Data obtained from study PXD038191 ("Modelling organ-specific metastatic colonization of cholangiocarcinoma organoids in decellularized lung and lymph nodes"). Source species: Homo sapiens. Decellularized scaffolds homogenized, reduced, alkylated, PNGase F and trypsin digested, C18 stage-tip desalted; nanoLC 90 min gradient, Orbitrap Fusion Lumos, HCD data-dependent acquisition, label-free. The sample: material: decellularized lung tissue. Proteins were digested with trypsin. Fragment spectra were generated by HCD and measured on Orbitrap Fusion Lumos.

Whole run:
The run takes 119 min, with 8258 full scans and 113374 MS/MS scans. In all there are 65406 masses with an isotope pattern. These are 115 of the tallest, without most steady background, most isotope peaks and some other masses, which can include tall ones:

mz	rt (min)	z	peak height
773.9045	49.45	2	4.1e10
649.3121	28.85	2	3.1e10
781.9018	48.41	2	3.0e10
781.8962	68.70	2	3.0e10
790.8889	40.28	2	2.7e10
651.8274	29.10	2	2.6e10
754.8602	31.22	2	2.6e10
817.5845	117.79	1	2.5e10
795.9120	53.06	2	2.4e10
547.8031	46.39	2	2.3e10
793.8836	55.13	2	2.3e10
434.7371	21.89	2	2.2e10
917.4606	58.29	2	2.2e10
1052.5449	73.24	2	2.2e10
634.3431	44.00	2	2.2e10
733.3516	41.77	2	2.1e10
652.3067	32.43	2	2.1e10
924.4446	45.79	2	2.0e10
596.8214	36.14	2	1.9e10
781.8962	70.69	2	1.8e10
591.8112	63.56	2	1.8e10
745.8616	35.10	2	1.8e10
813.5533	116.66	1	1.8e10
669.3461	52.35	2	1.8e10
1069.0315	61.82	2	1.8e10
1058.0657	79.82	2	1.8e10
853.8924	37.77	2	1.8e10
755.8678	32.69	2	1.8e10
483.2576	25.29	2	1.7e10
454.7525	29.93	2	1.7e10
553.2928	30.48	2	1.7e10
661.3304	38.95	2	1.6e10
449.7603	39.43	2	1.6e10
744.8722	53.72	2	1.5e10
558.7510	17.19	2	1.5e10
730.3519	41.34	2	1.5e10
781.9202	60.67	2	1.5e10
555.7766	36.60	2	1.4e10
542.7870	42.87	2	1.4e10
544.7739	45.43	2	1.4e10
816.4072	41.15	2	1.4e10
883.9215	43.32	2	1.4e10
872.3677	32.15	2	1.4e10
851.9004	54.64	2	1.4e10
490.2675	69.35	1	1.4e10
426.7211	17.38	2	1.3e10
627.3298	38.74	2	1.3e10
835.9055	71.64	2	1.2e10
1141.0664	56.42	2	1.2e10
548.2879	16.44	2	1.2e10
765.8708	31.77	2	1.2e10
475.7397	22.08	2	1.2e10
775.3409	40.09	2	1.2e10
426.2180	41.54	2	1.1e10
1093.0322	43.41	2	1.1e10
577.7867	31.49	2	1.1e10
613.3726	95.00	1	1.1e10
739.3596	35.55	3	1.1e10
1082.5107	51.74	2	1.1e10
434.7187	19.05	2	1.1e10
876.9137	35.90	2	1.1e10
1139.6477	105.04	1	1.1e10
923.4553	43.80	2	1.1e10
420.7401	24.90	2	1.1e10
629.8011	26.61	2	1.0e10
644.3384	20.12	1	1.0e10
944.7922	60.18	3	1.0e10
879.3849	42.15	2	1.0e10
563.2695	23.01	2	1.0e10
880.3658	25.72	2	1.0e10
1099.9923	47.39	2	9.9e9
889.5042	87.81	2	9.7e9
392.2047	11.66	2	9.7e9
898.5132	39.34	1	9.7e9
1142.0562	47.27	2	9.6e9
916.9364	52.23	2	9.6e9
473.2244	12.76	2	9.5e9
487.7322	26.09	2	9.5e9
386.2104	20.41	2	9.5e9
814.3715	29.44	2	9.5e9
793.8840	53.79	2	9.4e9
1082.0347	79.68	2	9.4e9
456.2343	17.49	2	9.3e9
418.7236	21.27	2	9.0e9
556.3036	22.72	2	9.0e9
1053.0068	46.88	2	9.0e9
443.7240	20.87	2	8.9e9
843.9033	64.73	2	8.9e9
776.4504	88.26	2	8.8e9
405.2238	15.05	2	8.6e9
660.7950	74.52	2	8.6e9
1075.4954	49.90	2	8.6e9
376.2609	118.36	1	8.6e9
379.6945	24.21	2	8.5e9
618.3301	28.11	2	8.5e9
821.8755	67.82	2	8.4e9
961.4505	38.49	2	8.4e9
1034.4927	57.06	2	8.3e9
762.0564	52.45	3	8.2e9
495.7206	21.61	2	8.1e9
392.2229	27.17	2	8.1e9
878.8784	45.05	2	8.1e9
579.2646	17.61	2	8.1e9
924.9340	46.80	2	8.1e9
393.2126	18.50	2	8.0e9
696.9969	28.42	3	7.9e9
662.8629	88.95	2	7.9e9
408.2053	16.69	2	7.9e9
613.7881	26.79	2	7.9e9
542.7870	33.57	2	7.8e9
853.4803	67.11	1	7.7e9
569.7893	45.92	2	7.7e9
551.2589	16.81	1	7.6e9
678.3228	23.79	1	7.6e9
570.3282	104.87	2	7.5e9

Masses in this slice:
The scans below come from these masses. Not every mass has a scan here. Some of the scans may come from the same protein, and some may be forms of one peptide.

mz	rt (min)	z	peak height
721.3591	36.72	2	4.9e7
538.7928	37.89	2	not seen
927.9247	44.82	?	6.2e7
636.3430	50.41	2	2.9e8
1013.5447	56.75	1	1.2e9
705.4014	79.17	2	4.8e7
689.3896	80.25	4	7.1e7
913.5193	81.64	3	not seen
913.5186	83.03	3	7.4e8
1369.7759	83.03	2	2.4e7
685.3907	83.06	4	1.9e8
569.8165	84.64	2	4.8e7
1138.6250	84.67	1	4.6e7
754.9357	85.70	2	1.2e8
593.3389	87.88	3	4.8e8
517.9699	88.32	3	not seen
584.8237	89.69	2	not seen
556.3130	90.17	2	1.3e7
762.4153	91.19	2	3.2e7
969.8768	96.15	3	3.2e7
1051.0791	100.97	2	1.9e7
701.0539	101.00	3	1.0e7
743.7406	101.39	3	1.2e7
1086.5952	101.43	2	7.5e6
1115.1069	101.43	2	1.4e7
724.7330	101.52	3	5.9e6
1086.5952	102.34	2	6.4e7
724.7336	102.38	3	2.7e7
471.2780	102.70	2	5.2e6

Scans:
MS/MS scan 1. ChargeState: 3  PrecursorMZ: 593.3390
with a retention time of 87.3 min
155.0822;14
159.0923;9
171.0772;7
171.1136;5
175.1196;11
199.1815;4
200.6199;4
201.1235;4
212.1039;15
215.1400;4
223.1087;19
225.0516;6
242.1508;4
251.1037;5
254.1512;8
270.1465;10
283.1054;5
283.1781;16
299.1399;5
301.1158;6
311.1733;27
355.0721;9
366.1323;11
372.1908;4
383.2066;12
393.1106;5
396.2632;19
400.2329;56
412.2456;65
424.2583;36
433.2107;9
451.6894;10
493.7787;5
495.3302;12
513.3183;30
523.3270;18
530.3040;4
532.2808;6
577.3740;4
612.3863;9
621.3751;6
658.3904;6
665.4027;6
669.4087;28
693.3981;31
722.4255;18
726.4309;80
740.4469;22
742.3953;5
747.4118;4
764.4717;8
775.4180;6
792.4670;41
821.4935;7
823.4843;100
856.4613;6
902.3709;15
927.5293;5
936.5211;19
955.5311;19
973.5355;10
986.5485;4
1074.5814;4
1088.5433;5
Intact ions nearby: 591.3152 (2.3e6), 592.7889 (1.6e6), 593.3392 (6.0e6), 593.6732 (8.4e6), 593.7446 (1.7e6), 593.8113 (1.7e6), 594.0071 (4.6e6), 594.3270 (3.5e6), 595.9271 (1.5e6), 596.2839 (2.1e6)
Interpretation: VPGVGLP(+15.99)GVYPGGVLPGAR
Est. probability: 0.70
Peaks accounted for: 155.08 [internal PG], 171.08 [internal P(+15.99)G], 171.11 [internal GL], 175.12 [y(1)], 200.62 [y(4)^2+], 212.10 [internal PGG], 254.15 [b(3)], 270.15 [internal P(+15.99)GV], 311.17 [internal PGVG], 383.21 [y(4)-NH3], 400.23 [y(4)], 412.25 [y(9)^2+], 424.26 [internal PGVGL], 433.21 [internal P(+15.99)GVY], 493.78 [y(10)^2+], 495.33 [a(6)], 513.32 [y(5)], 523.33 [b(6)], 612.39 [y(6)], 665.40 [a(8)], 669.41 [y(7)], 693.40 [b(8)], 726.43 [y(8)], 764.47 [a(9)], 792.47 [b(9)], 823.48 [y(9)], 955.53 [b(10)], 986.55 [y(10)]

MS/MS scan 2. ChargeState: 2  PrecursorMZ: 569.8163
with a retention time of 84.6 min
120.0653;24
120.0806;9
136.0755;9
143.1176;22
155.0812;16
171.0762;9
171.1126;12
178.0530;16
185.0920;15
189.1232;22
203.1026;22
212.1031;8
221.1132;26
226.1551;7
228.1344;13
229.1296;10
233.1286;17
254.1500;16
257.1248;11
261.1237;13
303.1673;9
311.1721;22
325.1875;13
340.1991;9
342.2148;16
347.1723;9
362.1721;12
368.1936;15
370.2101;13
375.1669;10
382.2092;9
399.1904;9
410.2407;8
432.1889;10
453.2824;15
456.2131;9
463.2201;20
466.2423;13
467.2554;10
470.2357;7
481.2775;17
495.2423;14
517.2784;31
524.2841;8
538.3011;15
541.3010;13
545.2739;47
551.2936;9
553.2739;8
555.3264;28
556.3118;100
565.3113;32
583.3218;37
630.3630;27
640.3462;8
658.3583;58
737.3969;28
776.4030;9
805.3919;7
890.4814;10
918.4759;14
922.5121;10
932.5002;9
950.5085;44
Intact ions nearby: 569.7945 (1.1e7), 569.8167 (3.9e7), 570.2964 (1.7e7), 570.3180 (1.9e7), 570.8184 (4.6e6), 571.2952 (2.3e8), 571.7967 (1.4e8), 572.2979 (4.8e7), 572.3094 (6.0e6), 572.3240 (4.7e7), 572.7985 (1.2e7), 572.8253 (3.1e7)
Interpretation: AGAGLGGVPGVGGLG
Est. probability: 0.90
Peaks accounted for: 171.11 [y(2)-H2O], 189.12 [y(2)], 228.13 [y(3)-H2O], 229.13 [a(4)], 254.15 [internal GVP], 257.12 [b(4)], 303.17 [y(4)], 311.17 [internal GGVP], 342.21 [a(5)], 368.19 [internal PGVGG], 370.21 [b(5)], 466.24 [b(7)-H2O], 481.28 [internal PGVGGL], 555.33 [a(8)], 556.31 [y(7)], 565.31 [b(8)-H2O], 583.32 [b(8)], 737.40 [b(10)], 922.51 [a(13)], 932.50 [b(13)-H2O], 950.51 [b(13)]

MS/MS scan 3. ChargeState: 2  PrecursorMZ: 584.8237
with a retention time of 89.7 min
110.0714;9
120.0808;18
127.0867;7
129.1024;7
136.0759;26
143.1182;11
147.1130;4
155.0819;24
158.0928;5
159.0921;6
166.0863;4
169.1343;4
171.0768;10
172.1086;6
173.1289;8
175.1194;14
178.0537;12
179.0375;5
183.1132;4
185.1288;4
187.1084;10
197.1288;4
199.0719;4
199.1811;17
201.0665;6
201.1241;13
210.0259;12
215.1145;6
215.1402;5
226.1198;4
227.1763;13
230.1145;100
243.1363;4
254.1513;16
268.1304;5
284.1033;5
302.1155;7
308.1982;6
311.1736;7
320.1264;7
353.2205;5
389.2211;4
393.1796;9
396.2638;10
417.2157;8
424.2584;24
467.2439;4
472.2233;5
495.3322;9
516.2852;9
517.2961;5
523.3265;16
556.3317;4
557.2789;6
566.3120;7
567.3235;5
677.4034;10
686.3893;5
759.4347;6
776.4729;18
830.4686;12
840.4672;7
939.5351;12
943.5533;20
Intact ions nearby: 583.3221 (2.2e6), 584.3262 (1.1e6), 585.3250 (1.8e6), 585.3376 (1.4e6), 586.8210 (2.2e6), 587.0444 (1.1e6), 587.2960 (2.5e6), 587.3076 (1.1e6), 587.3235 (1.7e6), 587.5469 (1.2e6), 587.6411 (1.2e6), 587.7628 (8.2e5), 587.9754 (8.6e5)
Interpretation: VPGVGLPGVYPGG
Est. probability: 0.99
Peaks accounted for: 136.08 [imm(Y)], 169.13 [a(2)], 197.13 [b(2)], 230.11 [y(3)], 254.15 [b(3)], 311.17 [internal PGVG], 353.22 [b(4)], 393.18 [y(4)], 417.22 [internal PGVY], 424.26 [internal PGVGL], 495.33 [a(6)], 523.33 [b(6)], 677.40 [b(8)], 776.47 [b(9)], 939.54 [b(10)]

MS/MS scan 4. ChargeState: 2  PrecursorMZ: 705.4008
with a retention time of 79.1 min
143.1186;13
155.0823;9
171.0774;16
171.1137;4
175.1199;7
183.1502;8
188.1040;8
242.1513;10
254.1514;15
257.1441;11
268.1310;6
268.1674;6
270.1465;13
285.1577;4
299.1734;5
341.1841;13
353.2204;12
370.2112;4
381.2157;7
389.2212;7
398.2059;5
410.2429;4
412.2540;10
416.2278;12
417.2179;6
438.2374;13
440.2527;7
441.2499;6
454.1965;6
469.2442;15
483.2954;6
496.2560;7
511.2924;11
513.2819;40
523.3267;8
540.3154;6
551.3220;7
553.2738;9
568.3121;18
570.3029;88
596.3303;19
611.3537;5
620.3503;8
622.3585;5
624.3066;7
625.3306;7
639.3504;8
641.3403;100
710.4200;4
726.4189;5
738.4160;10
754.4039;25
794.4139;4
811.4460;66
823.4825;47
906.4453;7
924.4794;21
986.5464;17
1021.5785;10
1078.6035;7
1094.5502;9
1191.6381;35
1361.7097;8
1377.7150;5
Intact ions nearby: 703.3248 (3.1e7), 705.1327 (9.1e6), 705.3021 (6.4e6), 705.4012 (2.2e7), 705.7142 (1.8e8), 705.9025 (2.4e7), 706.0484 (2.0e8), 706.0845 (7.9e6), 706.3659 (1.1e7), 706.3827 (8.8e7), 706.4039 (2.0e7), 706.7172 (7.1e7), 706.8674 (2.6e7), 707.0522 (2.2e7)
Interpretation: GLPGVYPGGVLPGAR
Est. probability: 0.85
Peaks accounted for: 143.12 [a(2)], 171.11 [b(2)], 175.12 [y(1)], 268.17 [b(3)], 620.35 [y(13)^2+], 823.48 [y(9)], 986.55 [y(10)]

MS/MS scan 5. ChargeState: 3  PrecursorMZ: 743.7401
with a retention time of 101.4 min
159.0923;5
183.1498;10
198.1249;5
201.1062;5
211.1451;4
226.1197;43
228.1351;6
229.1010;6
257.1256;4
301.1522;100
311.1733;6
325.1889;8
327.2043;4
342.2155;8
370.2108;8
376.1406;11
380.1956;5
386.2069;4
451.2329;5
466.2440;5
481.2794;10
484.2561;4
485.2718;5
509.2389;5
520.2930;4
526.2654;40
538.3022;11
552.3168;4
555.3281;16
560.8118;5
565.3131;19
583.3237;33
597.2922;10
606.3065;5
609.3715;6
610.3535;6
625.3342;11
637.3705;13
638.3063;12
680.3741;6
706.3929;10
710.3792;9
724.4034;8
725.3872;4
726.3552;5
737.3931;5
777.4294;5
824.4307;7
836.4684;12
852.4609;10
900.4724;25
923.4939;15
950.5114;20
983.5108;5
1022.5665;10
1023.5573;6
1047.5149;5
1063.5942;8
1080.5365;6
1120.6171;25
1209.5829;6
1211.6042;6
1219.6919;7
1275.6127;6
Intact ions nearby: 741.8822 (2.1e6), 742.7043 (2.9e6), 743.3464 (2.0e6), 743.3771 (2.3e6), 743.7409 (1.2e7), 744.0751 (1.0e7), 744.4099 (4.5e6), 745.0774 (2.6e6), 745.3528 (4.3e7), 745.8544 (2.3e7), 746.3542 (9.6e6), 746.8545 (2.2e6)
Against scan 2, the neutral mass is about 1090.58 Da heavier. The peaks in common include that scan's b(4), b(5), b(8), b(10) and b(13).
Interpretation: AGAGLGGVPGVGGLGVSAGAVVPQPGAG
Est. probability: 0.99
Peaks accounted for: 198.12 [internal PQ-CO], 226.12 [internal PQ], 228.14 [internal GLG], 257.13 [b(4)], 301.15 [y(4)], 311.17 [internal GGVP], 325.19 [internal VPQ], 327.20 [internal LGGV], 342.22 [a(5)], 370.21 [b(5)], 380.20 [internal PQPG], 451.23 [internal PQPGA], 466.24 [b(7)-H2O], 481.28 [internal PGVGGL], 484.26 [b(7)], 509.24 [y(6)-NH3], 526.27 [y(6)], 555.33 [a(8)], 565.31 [b(8)-H2O], 583.32 [b(8)], 625.33 [y(7)], 680.37 [b(9)], 724.40 [y(8)], 737.39 [b(10)], 836.47 [b(11)], 852.46 [y(10)], 923.49 [y(11)], 950.51 [b(13)], 1063.59 [b(14)], 1120.62 [b(15)], 1219.69 [b(16)]

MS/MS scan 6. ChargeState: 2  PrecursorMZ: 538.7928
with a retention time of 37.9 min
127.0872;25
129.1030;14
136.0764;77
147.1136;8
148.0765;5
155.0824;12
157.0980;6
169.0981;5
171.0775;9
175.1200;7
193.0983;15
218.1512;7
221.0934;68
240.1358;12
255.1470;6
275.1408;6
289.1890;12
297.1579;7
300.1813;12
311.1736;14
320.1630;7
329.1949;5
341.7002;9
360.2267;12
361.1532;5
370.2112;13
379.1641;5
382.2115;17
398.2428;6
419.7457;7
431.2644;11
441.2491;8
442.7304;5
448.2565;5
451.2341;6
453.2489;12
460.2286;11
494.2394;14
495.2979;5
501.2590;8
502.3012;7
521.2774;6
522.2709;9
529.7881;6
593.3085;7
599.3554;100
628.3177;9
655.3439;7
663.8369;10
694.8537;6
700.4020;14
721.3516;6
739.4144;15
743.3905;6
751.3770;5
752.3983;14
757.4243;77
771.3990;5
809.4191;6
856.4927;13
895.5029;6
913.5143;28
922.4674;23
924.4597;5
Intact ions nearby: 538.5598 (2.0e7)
Interpretation: YGVGTPAAAAAK
Est. probability: 0.99
Peaks accounted for: 129.10 [y(1)-H2O], 136.08 [imm(Y)], 147.11 [y(1)], 157.10 [internal GV], 169.10 [internal PA], 193.10 [a(2)], 218.15 [y(2)], 221.09 [b(2)], 240.14 [internal PAA], 289.19 [y(3)], 300.18 [y(7)^2+], 311.17 [internal PAAA], 320.16 [b(3)], 341.70 [y(8)-H2O^2+], 360.23 [y(4)], 370.21 [y(9)-H2O^2+], 382.21 [internal PAAAA], 419.75 [y(10)-H2O^2+], 431.26 [y(5)], 448.26 [y(11)-H2O^2+], 453.25 [internal PAAAAA], 502.30 [y(6)], 529.79 [p-H2O^2+], 599.36 [y(7)], 628.32 [b(7)-H2O], 700.40 [y(8)], 739.41 [y(9)-H2O], 757.42 [y(9)], 856.49 [y(10)], 895.50 [y(11)-H2O], 913.51 [y(11)]

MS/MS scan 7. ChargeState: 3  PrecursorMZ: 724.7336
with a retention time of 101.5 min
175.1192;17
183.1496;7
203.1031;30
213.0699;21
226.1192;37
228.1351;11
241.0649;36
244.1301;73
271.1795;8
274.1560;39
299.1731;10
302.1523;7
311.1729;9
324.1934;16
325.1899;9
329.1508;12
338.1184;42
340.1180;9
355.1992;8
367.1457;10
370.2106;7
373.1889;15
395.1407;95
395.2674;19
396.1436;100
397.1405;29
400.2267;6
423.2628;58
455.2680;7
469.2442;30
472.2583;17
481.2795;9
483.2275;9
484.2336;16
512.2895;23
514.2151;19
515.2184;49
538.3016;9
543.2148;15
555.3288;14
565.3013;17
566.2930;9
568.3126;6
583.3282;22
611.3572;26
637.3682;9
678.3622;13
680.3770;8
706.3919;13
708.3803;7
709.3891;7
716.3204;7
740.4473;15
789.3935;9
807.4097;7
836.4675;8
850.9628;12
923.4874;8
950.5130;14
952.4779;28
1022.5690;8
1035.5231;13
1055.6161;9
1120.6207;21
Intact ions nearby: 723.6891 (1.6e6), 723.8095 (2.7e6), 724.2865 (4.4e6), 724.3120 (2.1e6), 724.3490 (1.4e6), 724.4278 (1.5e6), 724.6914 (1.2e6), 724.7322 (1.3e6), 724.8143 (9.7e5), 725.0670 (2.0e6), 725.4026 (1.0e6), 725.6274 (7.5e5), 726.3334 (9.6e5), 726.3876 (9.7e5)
Against scan 5, the neutral mass is about 57.02 Da lighter. Recurring here: scan 5's b(5), b(8), b(9), b(11), b(13) and b(15). Moved by the same mass: that scan's y(4) to 244.13 (y(3) here), y(6) to 469.24 (y(5) here), y(7) to 568.31 (y(6) here).
Interpretation: AGAGLGGVPGVGGLGVSAGAVVPQPGA
Est. probability: 0.90
Peaks accounted for: 226.12 [y(3)-H2O], 244.13 [y(3)], 370.21 [b(5)], 469.24 [y(5)], 555.33 [a(8)], 568.31 [y(6)], 583.33 [b(8)], 680.38 [b(9)], 836.47 [b(11)], 950.51 [b(13)], 1120.62 [b(15)]

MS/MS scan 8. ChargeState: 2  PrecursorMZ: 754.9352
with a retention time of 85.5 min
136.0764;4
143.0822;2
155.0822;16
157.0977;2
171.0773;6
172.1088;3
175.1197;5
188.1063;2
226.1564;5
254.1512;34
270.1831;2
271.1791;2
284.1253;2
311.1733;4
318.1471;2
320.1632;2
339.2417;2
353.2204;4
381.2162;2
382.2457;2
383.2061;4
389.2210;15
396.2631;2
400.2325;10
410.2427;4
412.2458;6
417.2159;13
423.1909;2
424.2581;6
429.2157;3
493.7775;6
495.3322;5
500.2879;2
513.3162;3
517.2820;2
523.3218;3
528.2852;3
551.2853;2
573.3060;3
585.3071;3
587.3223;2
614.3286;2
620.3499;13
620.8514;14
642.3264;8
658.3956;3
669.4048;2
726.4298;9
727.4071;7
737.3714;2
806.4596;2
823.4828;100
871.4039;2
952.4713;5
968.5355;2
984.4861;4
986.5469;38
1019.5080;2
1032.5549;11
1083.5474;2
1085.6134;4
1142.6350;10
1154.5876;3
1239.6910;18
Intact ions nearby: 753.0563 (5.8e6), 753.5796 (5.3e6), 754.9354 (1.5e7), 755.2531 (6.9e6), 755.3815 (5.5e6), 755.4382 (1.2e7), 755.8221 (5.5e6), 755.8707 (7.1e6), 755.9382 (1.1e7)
Against scan 4, the neutral mass is about 99.07 Da heavier. The peaks in common include scan 4's y(1), y(9), y(10) and y(13)^2+. Moved by the same mass: that scan's b(2) to 270.18 (b(3) here).
Interpretation: VGLPGVYPGGVLPGAR
Est. probability: 0.99
Peaks accounted for: 136.08 [imm(Y)], 155.08 [internal PG], 157.10 [b(2)], 175.12 [y(1)], 254.15 [internal PGV], 270.18 [b(3)], 311.17 [internal PGGV], 318.15 [internal YPG], 320.16 [internal GVY], 383.21 [y(4)-NH3], 396.26 [a(5)], 400.23 [y(4)], 412.25 [y(9)^2+], 417.22 [internal PGVY], 424.26 [b(5)], 493.78 [y(10)^2+], 495.33 [a(6)], 513.32 [y(5)], 523.32 [b(6)], 620.35 [y(13)^2+], 620.85 [y(13)^2+ isotope], 669.40 [y(7)], 726.43 [y(8)], 806.46 [y(9)-NH3], 823.48 [y(9)], 986.55 [y(10)], 1085.61 [y(11)], 1142.64 [y(12)], 1239.69 [y(13)]

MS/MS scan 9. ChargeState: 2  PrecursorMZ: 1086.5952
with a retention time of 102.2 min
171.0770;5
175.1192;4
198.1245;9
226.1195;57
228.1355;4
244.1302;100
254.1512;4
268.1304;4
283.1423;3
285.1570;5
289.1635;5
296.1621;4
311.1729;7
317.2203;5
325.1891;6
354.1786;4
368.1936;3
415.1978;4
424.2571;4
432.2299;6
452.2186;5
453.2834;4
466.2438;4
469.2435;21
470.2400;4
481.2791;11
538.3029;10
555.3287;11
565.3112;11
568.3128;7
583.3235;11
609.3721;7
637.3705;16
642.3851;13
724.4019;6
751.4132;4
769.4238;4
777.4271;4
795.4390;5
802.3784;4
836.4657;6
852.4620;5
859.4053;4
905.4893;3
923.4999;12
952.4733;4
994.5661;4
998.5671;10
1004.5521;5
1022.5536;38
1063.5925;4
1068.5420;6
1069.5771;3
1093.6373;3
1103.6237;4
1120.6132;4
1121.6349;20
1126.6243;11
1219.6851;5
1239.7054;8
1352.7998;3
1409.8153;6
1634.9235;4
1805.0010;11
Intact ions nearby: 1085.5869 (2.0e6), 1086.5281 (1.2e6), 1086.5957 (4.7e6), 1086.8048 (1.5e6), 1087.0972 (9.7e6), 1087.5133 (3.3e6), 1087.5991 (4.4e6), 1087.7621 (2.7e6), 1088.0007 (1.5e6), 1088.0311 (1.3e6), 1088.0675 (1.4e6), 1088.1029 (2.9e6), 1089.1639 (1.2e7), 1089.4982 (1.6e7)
The same neutral mass as scan 7, at another charge. Recurring here: that scan's b(8), b(11), b(15), y(3), y(5) and y(6).
Interpretation: AGAGLGGVPGVGGLGVSAGAVVPQPGA
Est. probability: 0.90
Peaks accounted for: 226.12 [y(3)-H2O], 228.14 [internal GLG], 244.13 [y(3)], 254.15 [internal GVP], 283.14 [internal QPG], 285.16 [internal GLGG], 311.17 [internal GGVP], 325.19 [internal VPQ], 354.18 [y(4)-H2O], 368.19 [internal PGVGG], 424.26 [internal VVPQ], 452.22 [y(5)-NH3], 466.24 [b(7)-H2O], 469.24 [y(5)], 481.28 [internal PGVGGL], 555.33 [a(8)], 565.31 [b(8)-H2O], 568.31 [y(6)], 583.32 [b(8)], 795.44 [y(9)], 836.47 [b(11)], 1063.59 [b(14)], 1120.61 [b(15)], 1219.69 [b(16)]

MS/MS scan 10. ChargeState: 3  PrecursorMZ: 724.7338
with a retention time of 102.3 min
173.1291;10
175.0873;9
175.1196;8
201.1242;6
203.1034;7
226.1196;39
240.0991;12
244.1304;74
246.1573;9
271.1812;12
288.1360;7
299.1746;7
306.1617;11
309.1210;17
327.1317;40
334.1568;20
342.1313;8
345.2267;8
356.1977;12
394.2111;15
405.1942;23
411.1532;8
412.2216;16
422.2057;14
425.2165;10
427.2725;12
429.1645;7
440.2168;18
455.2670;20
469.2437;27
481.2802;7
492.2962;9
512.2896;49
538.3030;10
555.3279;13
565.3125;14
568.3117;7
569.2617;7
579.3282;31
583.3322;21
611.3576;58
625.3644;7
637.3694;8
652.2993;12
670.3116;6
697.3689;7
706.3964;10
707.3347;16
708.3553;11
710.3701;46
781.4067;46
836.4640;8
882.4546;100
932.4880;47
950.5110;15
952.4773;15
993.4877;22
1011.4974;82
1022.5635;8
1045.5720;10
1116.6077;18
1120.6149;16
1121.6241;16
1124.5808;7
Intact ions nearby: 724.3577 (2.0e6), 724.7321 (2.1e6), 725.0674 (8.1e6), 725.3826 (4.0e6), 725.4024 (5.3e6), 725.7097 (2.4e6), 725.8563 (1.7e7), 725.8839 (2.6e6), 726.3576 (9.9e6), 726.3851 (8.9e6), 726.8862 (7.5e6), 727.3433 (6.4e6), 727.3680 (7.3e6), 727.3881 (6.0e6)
The same precursor as scan 7. The peaks in common include scan 7's b(11), b(13), b(15), y(3), y(5) and y(6).
Interpretation: AGAGLGGVPGVGGLGVSAGAVVPQPGA
Est. probability: 0.60
Peaks accounted for: 226.12 [y(3)-H2O], 244.13 [y(3)], 469.24 [y(5)], 565.31 [b(8)-H2O], 568.31 [y(6)], 836.46 [b(11)], 950.51 [b(13)], 1120.61 [b(15)], 1121.62 [b(15) isotope]

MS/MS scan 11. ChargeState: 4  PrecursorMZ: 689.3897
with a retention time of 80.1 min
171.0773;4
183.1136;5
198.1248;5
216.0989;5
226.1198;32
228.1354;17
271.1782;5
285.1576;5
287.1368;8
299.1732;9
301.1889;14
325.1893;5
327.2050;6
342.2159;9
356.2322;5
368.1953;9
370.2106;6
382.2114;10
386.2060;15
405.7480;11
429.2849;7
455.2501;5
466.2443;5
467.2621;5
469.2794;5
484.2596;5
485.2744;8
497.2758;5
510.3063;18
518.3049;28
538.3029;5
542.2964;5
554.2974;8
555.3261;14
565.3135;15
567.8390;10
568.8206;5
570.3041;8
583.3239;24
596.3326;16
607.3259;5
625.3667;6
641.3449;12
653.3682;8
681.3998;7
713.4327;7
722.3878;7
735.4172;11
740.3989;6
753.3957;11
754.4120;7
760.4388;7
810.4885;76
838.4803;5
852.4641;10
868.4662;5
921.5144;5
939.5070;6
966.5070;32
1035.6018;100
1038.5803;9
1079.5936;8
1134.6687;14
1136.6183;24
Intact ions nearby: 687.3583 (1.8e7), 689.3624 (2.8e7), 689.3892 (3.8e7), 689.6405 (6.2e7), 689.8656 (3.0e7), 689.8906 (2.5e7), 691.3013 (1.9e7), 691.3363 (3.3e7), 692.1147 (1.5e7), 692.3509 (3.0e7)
Relative to scan 5, the neutral mass is about 525.33 Da heavier. Shared peaks include that scan's b(5), b(7) and b(8).
Interpretation: AGAGLGGVP(+15.99)GVGGLGVSAGAVVPQPGAGVKPGK
Est. probability: 0.70
Peaks accounted for: 171.08 [internal P(+15.99)G], 198.12 [internal PQ-CO], 216.10 [internal SAG], 226.12 [internal PQ], 228.14 [internal GLG], 285.16 [internal GLGG], 287.14 [internal SAGA], 299.17 [internal GAGL], 301.19 [y(3)], 325.19 [internal VPQ], 327.21 [internal LGGV], 342.22 [a(5)], 356.23 [internal AGVK], 370.21 [b(5)], 382.21 [internal PGAGV], 405.75 [y(9)^2+], 429.28 [y(4)], 466.24 [b(7)-H2O], 484.26 [b(7)], 497.28 [internal P(+15.99)GVGGL], 510.31 [internal PGAGVK], 518.30 [y(11)^2+], 555.33 [a(8)], 565.31 [b(8)-H2O], 567.84 [y(12)^2+], 583.32 [b(8)], 681.40 [y(15)^2+], 713.43 [y(8)], 753.40 [b(10)], 760.44 [y(17)^2+], 810.49 [y(9)], 838.48 [y(19)^2+], 852.46 [b(11)], 921.51 [y(10)-NH3], 966.51 [b(13)], 1035.60 [y(11)], 1079.59 [b(14)], 1134.67 [y(12)], 1136.62 [b(15)]

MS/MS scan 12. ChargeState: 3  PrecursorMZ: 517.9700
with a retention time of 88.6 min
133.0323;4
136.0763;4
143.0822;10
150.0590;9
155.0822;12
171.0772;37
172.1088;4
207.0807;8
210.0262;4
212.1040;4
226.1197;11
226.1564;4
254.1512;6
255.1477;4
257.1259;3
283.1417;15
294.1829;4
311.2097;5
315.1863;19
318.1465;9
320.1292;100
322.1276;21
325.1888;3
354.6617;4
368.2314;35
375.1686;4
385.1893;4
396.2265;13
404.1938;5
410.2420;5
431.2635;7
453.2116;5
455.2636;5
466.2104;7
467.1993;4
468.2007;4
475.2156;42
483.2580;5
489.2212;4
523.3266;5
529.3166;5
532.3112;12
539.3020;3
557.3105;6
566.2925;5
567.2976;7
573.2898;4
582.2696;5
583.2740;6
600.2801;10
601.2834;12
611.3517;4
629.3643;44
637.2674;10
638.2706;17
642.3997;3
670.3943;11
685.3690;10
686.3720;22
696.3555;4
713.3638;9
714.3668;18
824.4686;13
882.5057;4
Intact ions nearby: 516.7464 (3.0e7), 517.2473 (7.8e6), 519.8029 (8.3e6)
Interpretation: FPGVGVLPGVPTGAGVK
Est. probability: 0.90
Peaks accounted for: 315.19 [y(7)^2+], 431.26 [y(5)], 529.32 [a(6)], 532.31 [y(6)], 539.30 [b(6)-H2O], 557.31 [b(6)], 611.35 [y(7)-H2O], 629.36 [y(7)], 642.40 [a(7)], 670.39 [b(7)], 824.47 [b(9)], 882.51 [y(10)]

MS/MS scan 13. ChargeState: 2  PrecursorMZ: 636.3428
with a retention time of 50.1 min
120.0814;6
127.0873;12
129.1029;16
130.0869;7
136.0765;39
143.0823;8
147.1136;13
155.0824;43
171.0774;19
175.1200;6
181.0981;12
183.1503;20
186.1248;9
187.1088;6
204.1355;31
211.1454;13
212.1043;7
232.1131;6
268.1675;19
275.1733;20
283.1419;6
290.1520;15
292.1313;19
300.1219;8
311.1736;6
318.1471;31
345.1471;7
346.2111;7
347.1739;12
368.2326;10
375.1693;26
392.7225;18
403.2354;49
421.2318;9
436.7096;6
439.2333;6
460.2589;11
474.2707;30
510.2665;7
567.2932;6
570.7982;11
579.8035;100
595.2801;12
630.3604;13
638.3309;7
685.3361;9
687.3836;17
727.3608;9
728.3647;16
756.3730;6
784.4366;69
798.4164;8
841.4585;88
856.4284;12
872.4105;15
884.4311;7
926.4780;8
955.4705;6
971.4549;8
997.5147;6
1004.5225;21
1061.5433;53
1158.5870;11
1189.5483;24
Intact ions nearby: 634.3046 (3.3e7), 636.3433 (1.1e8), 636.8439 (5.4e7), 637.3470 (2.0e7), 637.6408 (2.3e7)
Interpretation: LPGYGPGGVAGAAGK
Est. probability: 0.99
Peaks accounted for: 127.09 [internal PG-CO], 129.10 [y(1)-H2O], 130.09 [y(1)-NH3], 136.08 [imm(Y)], 143.08 [internal AA], 147.11 [y(1)], 155.08 [internal PG], 183.15 [a(2)], 186.12 [y(2)-H2O], 187.11 [y(2)-NH3], 204.14 [y(2)], 211.15 [b(2)], 212.10 [internal GPG], 268.17 [b(3)], 275.17 [y(3)], 311.17 [internal PGGV], 318.15 [internal PGY], 346.21 [y(4)], 375.17 [internal PGYG], 392.72 [y(10)^2+], 403.24 [y(5)], 421.23 [y(11)^2+], 439.23 [internal PGGVAG], 474.27 [y(6)], 567.29 [b(6)-H2O], 579.80 [y(14)^2+], 630.36 [y(8)], 687.38 [y(9)], 784.44 [y(10)], 798.42 [b(9)], 841.46 [y(11)], 926.48 [b(11)], 997.51 [b(12)], 1004.52 [y(12)], 1061.54 [y(13)], 1158.59 [y(14)]

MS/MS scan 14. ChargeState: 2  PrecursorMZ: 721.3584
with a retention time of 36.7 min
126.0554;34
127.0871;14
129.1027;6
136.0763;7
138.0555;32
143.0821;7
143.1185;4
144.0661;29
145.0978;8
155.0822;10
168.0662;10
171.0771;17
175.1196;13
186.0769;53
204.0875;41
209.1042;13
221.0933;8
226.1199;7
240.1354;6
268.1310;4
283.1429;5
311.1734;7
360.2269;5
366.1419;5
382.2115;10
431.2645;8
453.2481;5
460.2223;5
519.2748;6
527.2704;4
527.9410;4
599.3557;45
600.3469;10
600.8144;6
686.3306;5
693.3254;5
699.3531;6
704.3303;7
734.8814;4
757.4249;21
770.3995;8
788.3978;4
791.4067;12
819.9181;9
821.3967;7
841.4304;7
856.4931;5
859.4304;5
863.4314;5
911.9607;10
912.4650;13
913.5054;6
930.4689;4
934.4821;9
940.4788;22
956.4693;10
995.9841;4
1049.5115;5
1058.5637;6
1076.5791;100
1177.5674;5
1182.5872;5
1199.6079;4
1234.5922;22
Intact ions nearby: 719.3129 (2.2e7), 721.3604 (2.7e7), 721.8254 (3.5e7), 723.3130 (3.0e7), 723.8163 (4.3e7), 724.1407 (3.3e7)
Interpretation: YGVGT(+365.13)PAAAAAK
Est. probability: 0.90
Peaks accounted for: 129.10 [y(1)-H2O], 136.08 [imm(Y)], 138.06 [oxonium HexNAc fragment], 143.08 [internal AA], 144.07 [oxonium HexNAc fragment], 168.07 [oxonium HexNAc-2H2O], 186.08 [oxonium HexNAc-H2O], 204.09 [oxonium HexNAc], 221.09 [b(2)], 240.14 [internal PAA], 311.17 [internal PAAA], 360.23 [y(4)], 366.14 [oxonium HexHexNAc], 382.21 [internal PAAAA], 431.26 [y(5)], 453.25 [internal PAAAAA], 460.22 [b(5)-H2O], 599.36 [y(7)], 699.35 [b(8)-H2O], 757.42 [y(9)], 788.40 [b(9)], 841.43 [b(10)-H2O], 856.49 [y(10)], 859.43 [b(10)], 912.47 [b(11)-H2O], 913.51 [y(11)], 930.47 [b(11)], 1076.58 [Y0]

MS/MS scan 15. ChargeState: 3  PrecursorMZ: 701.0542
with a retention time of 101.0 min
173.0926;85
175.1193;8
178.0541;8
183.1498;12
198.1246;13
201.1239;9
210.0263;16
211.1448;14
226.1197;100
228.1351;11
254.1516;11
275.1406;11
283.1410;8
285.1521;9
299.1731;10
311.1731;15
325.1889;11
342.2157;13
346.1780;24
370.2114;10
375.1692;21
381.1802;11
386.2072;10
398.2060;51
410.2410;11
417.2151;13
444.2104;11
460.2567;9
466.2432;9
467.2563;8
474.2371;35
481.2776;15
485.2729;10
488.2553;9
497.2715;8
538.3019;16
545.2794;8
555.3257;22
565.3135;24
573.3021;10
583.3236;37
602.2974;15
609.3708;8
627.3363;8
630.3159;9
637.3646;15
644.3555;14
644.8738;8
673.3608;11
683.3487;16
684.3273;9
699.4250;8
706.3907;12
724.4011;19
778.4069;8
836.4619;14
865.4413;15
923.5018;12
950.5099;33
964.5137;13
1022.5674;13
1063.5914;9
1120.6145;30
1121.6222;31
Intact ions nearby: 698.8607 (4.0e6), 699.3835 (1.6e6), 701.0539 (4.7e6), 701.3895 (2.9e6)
Relative to scan 9, this peptide measures about 71.04 Da lighter. Shared peaks include that scan's b(8), b(11), b(14) and b(15). Shifted by that mass: scan 9's y(3) to 173.09 (y(2) here), y(5) to 398.21 (y(4) here), y(6) to 497.27 (y(5) here), y(9) to 724.40 (y(8) here).
Interpretation: AGAGLGGVPGVGGLGVSAGAVVPQPG
Est. probability: 0.90
Peaks accounted for: 173.09 [y(2)], 228.14 [internal GLG], 254.15 [internal GVP], 283.14 [y(3)-H2O], 299.17 [internal GAGL], 311.17 [internal GGVP], 325.19 [internal VPQ], 342.22 [a(5)], 370.21 [b(5)], 381.18 [y(4)-NH3], 398.21 [y(4)], 466.24 [b(7)-H2O], 481.28 [internal PGVGGL], 497.27 [y(5)], 555.33 [a(8)], 565.31 [b(8)-H2O], 583.32 [b(8)], 724.40 [y(8)], 778.41 [y(9)-NH3], 836.46 [b(11)], 865.44 [y(10)-NH3], 950.51 [b(13)], 964.51 [y(11)-NH3], 1063.59 [b(14)], 1120.61 [b(15)], 1121.62 [b(15) isotope]

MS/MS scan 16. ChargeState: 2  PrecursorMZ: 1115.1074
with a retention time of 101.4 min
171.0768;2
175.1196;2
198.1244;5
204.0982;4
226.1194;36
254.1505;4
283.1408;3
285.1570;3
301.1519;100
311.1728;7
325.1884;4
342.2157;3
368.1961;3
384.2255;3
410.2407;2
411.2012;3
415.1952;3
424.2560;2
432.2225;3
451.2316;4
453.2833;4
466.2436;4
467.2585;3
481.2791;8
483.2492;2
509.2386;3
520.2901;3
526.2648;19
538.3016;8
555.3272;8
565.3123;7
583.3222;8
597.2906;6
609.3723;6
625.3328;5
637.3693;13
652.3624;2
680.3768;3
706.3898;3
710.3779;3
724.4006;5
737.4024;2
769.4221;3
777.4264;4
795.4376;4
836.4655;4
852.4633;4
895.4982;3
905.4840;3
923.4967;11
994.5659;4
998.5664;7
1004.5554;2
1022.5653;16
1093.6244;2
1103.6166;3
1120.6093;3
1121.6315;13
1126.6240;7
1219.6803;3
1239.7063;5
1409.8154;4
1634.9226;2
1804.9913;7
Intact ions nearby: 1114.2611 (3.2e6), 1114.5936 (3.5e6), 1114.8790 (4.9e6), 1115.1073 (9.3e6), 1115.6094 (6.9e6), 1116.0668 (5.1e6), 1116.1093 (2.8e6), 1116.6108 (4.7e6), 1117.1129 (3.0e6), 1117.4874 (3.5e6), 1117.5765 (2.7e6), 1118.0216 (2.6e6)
Same neutral mass as scan 5, at another charge and at about the same time. The peaks in common include that scan's b(15), b(16), y(4), y(6), y(7), y(8), y(10) and y(11).
Interpretation: AGAGLGGVPGVGGLGVSAGAVVPQPGAG
Est. probability: 0.99
Peaks accounted for: 198.12 [internal PQ-CO], 204.10 [y(3)], 226.12 [internal PQ], 254.15 [internal GVP], 283.14 [y(4)-H2O], 285.16 [internal GLGG], 301.15 [y(4)], 311.17 [internal GGVP], 325.19 [internal VPQ], 368.20 [internal PGVGG], 424.26 [internal VVPQ], 451.23 [internal PQPGA], 466.24 [b(7)-H2O], 481.28 [internal PGVGGL], 509.24 [y(6)-NH3], 526.26 [y(6)], 555.33 [a(8)], 565.31 [b(8)-H2O], 583.32 [b(8)], 625.33 [y(7)], 680.38 [b(9)], 724.40 [y(8)], 737.40 [b(10)], 795.44 [y(9)], 836.47 [b(11)], 852.46 [y(10)], 923.50 [y(11)], 1120.61 [b(15)], 1219.68 [b(16)]

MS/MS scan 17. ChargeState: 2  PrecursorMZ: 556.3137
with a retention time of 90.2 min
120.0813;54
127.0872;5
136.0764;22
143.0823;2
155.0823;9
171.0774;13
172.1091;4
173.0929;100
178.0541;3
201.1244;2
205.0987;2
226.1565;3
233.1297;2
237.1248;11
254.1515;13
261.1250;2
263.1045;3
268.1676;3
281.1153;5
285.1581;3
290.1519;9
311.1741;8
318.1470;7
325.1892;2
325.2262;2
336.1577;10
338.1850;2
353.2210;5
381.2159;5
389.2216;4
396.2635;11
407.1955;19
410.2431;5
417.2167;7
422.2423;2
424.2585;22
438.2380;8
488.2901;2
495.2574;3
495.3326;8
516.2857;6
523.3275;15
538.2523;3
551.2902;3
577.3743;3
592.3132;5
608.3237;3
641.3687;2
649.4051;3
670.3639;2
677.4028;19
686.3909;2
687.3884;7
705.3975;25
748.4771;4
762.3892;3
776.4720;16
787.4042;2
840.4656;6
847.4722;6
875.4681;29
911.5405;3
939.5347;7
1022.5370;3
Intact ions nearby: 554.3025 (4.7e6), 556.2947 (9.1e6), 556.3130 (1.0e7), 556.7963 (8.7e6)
Compared with scan 3, this peptide measures about 57.02 Da lighter. Recurring here: scan 3's b(3), b(4), b(6), b(8), b(9) and b(10). Moved by the same mass: scan 3's y(3) to 173.09 (y(2) here), y(4) to 336.16 (y(3) here).
Interpretation: VPGVGLPGVYPG
Est. probability: 0.99
Peaks accounted for: 136.08 [imm(Y)], 155.08 [y(2)-H2O], 173.09 [y(2)], 226.16 [a(3)], 254.15 [b(3)], 268.17 [internal GLP], 311.17 [internal PGVG], 318.15 [y(3)-H2O], 325.19 [internal GLPG], 325.23 [a(4)], 336.16 [y(3)], 353.22 [b(4)], 410.24 [b(5)], 417.22 [y(4)-H2O], 424.26 [internal PGVGL], 495.33 [a(6)], 523.33 [b(6)], 649.41 [a(8)], 677.40 [b(8)], 748.48 [a(9)], 776.47 [b(9)], 911.54 [a(10)], 939.53 [b(10)]

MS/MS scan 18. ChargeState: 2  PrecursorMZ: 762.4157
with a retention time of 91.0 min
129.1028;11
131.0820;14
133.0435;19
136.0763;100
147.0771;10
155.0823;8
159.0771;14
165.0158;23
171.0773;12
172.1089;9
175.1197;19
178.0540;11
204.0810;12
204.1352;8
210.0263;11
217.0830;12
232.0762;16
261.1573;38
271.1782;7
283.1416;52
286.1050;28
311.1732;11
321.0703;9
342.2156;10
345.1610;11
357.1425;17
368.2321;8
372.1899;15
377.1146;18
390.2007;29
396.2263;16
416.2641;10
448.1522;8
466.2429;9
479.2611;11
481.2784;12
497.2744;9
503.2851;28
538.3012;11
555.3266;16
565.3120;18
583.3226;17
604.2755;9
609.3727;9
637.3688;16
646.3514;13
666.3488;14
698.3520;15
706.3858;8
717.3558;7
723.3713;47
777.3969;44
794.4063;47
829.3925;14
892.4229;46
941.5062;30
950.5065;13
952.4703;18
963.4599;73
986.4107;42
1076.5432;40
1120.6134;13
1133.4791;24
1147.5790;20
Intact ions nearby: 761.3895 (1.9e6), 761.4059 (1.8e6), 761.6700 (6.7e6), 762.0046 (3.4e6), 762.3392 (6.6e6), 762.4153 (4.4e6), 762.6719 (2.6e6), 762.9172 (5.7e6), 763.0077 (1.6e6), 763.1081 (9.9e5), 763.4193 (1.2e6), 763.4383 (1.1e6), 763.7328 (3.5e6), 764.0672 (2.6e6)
Relative to scan 2, this peptide measures about 385.20 Da heavier. The peaks in common include scan 2's b(8) and b(13). Moved by the same mass: that scan's y(7) to 941.51 (y(12) here).
Interpretation: AGAGLGGVPGVGGLGVSAGA
Est. probability: 0.60
Peaks accounted for: 147.08 [y(2)], 172.11 [a(3)], 466.24 [b(7)-H2O], 555.33 [a(8)], 565.31 [b(8)-H2O], 583.32 [b(8)], 941.51 [y(12)], 950.51 [b(13)], 1120.61 [b(15)]

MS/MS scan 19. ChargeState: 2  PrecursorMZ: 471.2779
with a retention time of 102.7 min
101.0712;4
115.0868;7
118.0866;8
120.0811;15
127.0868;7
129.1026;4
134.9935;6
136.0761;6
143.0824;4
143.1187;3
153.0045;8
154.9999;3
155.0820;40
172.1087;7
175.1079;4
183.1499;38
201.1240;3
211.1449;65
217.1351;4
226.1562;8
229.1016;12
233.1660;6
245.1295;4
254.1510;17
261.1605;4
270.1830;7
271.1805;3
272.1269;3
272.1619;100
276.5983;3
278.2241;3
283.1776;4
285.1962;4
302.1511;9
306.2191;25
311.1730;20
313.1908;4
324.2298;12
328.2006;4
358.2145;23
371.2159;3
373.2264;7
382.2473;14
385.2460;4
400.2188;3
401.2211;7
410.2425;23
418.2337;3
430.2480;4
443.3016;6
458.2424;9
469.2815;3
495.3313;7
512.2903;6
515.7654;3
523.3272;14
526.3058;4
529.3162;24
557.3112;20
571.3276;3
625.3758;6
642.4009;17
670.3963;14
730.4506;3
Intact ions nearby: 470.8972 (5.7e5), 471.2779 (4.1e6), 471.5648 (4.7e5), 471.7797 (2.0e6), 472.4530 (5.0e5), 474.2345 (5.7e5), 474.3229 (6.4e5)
Against scan 12, the neutral mass is about 610.35 Da lighter. Recurring here: that scan's b(6) and b(7). Shifted by that mass: that scan's y(10) to 272.16 (y(3) here).
Interpretation: FPGVGVLPGV
Est. probability: 0.99
Peaks accounted for: 118.09 [y(1)], 120.08 [imm(F)], 175.11 [y(2)], 217.14 [a(2)], 245.13 [b(2)], 254.15 [y(3)-H2O], 270.18 [internal GVL], 272.16 [y(3)], 302.15 [b(3)], 311.17 [internal PGVG], 313.19 [internal GVGV], 373.23 [a(4)], 385.25 [y(4)], 401.22 [b(4)], 410.24 [internal PGVGV], 430.25 [a(5)], 458.24 [b(5)], 523.33 [internal PGVGVL], 529.32 [a(6)], 557.31 [b(6)], 642.40 [a(7)], 670.40 [b(7)]

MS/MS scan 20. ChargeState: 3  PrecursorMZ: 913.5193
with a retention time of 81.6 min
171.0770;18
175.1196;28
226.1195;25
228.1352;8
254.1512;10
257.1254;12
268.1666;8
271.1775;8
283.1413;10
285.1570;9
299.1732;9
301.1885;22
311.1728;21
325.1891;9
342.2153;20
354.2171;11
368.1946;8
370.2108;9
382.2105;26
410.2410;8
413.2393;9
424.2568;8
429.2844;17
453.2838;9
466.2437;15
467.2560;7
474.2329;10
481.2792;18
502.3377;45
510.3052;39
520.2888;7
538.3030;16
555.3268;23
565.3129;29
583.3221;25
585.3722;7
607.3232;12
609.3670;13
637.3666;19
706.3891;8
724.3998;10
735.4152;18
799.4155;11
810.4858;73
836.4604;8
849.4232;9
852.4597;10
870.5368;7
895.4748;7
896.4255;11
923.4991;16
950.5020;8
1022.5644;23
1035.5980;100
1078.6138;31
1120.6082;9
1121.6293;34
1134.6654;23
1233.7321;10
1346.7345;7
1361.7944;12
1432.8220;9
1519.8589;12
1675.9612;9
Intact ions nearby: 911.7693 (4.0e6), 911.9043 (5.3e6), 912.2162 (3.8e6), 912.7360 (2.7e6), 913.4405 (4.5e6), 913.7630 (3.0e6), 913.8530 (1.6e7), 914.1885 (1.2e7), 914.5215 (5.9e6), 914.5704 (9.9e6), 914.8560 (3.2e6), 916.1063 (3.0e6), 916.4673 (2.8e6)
Relative to scan 16, the neutral mass is about 509.34 Da heavier. The peaks in common include that scan's b(8), b(11) and b(15). Shifted by that mass: that scan's y(4) to 810.49 (y(9) here), y(6) to 1035.60 (y(11) here), y(7) to 1134.67 (y(12) here), y(8) to 1233.73 (y(13) here), y(10) to 1361.79 (y(15) here).
Interpretation: AGAGLGGVPGVGGLGVSAGAVVPQPGAGVKPGK
Est. probability: 0.99
Peaks accounted for: 226.12 [internal PQ], 228.14 [internal GLG], 254.15 [internal GVP], 257.13 [b(4)], 283.14 [internal QPG], 285.16 [internal GLGG], 299.17 [internal GAGL], 301.19 [y(3)], 311.17 [internal GGVP], 325.19 [internal VPQ], 342.22 [a(5)], 368.19 [internal PGVGG], 370.21 [b(5)], 382.21 [internal PGAGV], 424.26 [internal VVPQ], 429.28 [y(4)], 466.24 [b(7)-H2O], 481.28 [internal PGVGGL], 510.31 [internal PGAGVK], 555.33 [a(8)], 565.31 [b(8)-H2O], 583.32 [b(8)], 585.37 [y(6)], 810.49 [y(9)], 836.46 [b(11)], 950.50 [b(13)], 1035.60 [y(11)], 1078.61 [y(25)^2+], 1120.61 [b(15)], 1134.67 [y(12)], 1233.73 [y(13)], 1361.79 [y(15)], 1432.82 [y(16)], 1519.86 [y(17)], 1675.96 [y(19)]

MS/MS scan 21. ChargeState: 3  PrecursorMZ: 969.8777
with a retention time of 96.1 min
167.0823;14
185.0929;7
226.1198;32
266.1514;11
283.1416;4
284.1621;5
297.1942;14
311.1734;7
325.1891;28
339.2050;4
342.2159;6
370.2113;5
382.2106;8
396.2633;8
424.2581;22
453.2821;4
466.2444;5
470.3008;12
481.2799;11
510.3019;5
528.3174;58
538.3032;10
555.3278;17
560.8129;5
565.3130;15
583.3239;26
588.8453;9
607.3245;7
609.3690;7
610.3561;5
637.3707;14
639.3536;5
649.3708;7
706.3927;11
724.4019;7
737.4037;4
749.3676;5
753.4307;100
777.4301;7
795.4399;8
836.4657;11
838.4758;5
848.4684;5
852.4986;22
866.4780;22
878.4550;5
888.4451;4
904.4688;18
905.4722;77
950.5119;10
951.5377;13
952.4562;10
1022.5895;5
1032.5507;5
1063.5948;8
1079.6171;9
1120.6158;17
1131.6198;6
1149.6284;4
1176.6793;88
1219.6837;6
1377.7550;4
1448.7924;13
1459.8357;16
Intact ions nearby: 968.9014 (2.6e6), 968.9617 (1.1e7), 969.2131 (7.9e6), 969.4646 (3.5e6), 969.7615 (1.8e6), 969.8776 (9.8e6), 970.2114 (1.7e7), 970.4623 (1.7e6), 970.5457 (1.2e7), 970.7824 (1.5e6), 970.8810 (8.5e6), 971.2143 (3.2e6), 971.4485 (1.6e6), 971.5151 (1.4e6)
Relative to scan 2, the neutral mass is about 1768.99 Da heavier. Shared peaks include scan 2's b(5), b(8), b(10) and b(13).
Interpretation: AGAGLGGVPGVGGLGVSAAPSVPGAVVPQPGAGVK
Est. probability: 0.90
Peaks accounted for: 167.08 [internal PS-H2O], 185.09 [internal PS], 226.12 [internal PQ], 266.15 [internal PSV-H2O], 283.14 [internal QPG], 284.16 [internal PSV], 311.17 [internal GGVP], 325.19 [internal VPQ], 342.22 [a(5)], 370.21 [b(5)], 382.21 [internal PGAGV], 424.26 [internal VVPQ], 466.24 [b(7)-H2O], 481.28 [internal PGVGGL], 528.32 [y(6)], 555.33 [a(8)], 565.31 [b(8)-H2O], 583.32 [b(8)], 588.85 [y(13)^2+], 639.35 [y(7)-NH3], 737.40 [b(10)], 753.43 [y(8)], 836.47 [b(11)], 852.50 [y(9)], 950.51 [b(13)], 1063.59 [b(14)], 1079.62 [y(12)], 1120.62 [b(15)], 1176.68 [y(13)], 1219.68 [b(16)], 1377.76 [b(18)], 1448.79 [b(19)], 1459.84 [y(16)]

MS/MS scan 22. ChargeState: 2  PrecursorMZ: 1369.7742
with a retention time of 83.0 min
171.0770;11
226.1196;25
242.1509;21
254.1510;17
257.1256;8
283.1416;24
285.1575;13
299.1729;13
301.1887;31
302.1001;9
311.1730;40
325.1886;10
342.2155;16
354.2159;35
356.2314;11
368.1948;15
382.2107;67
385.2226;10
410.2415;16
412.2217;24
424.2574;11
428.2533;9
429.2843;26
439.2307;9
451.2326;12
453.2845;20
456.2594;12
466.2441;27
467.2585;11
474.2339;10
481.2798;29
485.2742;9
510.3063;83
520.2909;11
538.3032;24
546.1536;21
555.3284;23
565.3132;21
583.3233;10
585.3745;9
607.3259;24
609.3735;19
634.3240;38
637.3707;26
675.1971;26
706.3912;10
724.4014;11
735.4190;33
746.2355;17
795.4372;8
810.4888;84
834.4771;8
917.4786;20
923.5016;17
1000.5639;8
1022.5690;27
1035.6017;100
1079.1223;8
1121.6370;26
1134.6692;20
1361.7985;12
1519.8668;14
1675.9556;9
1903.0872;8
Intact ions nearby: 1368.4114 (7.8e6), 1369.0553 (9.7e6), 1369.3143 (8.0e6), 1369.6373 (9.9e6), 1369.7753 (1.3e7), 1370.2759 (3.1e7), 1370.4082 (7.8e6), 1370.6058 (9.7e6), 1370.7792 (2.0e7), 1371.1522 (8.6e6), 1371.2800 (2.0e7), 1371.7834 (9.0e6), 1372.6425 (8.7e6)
The same neutral mass as scan 20, in a different charge state. Shared peaks include that scan's y(4), y(6), y(9), y(11), y(12), y(15), y(17) and y(19).
Interpretation: AGAGLGGVPGVGGLGVSAGAVVPQPGAGVKPGK
Est. probability: 0.90
Peaks accounted for: 226.12 [internal PGA], 242.15 [internal AGL], 254.15 [internal GVP], 257.13 [b(4)], 283.14 [internal QPG], 285.16 [internal GLGG], 299.17 [internal GAGL], 301.19 [y(3)], 311.17 [internal GGVP], 325.19 [internal VPQ], 356.23 [internal AGVK], 368.19 [internal PGVGG], 382.21 [internal PGAGV], 424.26 [internal VVPQ], 429.28 [y(4)], 451.23 [internal PQPGA], 466.24 [b(7)-H2O], 481.28 [internal PGVGGL], 510.31 [internal PGAGVK], 555.33 [a(8)], 565.31 [b(8)-H2O], 583.32 [b(8)], 585.37 [y(6)], 810.49 [y(9)], 1035.60 [y(11)], 1134.67 [y(12)], 1361.80 [y(15)], 1519.87 [y(17)], 1675.96 [y(19)], 1903.09 [y(22)]

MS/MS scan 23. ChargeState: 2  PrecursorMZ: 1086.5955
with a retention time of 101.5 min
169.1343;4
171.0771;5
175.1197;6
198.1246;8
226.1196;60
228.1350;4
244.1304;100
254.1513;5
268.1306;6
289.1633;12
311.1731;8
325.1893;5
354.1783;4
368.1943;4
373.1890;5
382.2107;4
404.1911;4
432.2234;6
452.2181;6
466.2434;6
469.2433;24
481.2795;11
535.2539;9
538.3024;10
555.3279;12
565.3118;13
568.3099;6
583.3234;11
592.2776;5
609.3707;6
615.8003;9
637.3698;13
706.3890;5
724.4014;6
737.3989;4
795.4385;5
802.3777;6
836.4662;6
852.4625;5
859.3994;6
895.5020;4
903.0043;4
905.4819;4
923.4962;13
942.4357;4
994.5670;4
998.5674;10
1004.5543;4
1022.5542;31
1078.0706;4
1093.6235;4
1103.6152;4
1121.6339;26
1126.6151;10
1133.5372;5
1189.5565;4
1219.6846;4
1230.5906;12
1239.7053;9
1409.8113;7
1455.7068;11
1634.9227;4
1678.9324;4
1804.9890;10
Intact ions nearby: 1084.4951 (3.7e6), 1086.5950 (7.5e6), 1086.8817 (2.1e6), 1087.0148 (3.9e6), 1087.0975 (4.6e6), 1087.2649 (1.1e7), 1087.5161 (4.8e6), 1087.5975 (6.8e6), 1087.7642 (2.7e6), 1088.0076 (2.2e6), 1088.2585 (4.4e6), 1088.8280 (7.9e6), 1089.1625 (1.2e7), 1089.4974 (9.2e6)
The same precursor as scan 9. Shared peaks include that scan's b(8), b(11), b(16), y(3), y(5), y(6) and y(9).
Interpretation: AGAGLGGVPGVGGLGVSAGAVVPQPGA
Est. probability: 0.90
Peaks accounted for: 226.12 [y(3)-H2O], 228.14 [internal GLG], 244.13 [y(3)], 254.15 [internal GVP], 311.17 [internal GGVP], 325.19 [internal VPQ], 354.18 [y(4)-H2O], 368.19 [internal PGVGG], 452.22 [y(5)-NH3], 466.24 [b(7)-H2O], 469.24 [y(5)], 481.28 [internal PGVGGL], 555.33 [a(8)], 565.31 [b(8)-H2O], 568.31 [y(6)], 583.32 [b(8)], 737.40 [b(10)], 795.44 [y(9)], 836.47 [b(11)], 1219.68 [b(16)]

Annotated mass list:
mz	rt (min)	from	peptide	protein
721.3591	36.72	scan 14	YGVGT(+365.13)PAAAAAK	a variant or close relative of ELN
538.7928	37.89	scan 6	YGVGTPAAAAAK	a variant or close relative of ELN
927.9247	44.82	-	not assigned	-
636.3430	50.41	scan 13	LPGYGPGGVAGAAGK	a variant or close relative of ELN
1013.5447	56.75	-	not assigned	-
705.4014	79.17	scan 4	GLPGVYPGGVLPGAR	ELN
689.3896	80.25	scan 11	AGAGLGGVP(+15.99)GVGGLGVSAGAVVPQPGAGVKPGK (uncertain)	ELN, if the peptide is right
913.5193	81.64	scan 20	AGAGLGGVPGVGGLGVSAGAVVPQPGAGVKPGK	ELN
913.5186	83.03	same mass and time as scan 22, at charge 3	AGAGLGGVPGVGGLGVSAGAVVPQPGAGVKPGK	ELN
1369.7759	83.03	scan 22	AGAGLGGVPGVGGLGVSAGAVVPQPGAGVKPGK	ELN
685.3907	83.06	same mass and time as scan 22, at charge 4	AGAGLGGVPGVGGLGVSAGAVVPQPGAGVKPGK	ELN
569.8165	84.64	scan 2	AGAGLGGVPGVGGLG	ELN
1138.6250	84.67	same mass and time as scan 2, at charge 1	AGAGLGGVPGVGGLG	ELN
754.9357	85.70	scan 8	VGLPGVYPGGVLPGAR	ELN
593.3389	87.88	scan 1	VPGVGLP(+15.99)GVYPGGVLPGAR (uncertain)	ELN, if the peptide is right
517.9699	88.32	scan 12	FPGVGVLPGVPTGAGVK	ELN
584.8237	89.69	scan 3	VPGVGLPGVYPGG	ELN
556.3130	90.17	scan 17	VPGVGLPGVYPG	ELN
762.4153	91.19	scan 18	AGAGLGGVPGVGGLGVSAGA (uncertain)	ELN, if the peptide is right
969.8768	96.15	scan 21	AGAGLGGVPGVGGLGVSAAPSVPGAVVPQPGAGVK	a variant or close relative of ELN
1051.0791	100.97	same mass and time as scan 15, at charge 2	AGAGLGGVPGVGGLGVSAGAVVPQPG	ELN
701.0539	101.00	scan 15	AGAGLGGVPGVGGLGVSAGAVVPQPG	ELN
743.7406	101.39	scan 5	AGAGLGGVPGVGGLGVSAGAVVPQPGAG	ELN
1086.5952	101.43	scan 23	AGAGLGGVPGVGGLGVSAGAVVPQPGA	ELN
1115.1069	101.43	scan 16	AGAGLGGVPGVGGLGVSAGAVVPQPGAG	ELN
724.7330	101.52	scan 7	AGAGLGGVPGVGGLGVSAGAVVPQPGA	ELN
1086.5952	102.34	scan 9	AGAGLGGVPGVGGLGVSAGAVVPQPGA	ELN
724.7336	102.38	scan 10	AGAGLGGVPGVGGLGVSAGAVVPQPGA (uncertain)	ELN, if the peptide is right
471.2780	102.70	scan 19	FPGVGVLPGV	ELN

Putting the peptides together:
- Scans 2, 3, 4, 5, 6, 7, 8, 9, 12, 13, 14, 15, 16, 17, 19, 20, 21, 22 and 23: 14 peptides of Elastin (ELN, P15502) or of its close relatives. Scans 1, 10, 11 and 18 may belong here too.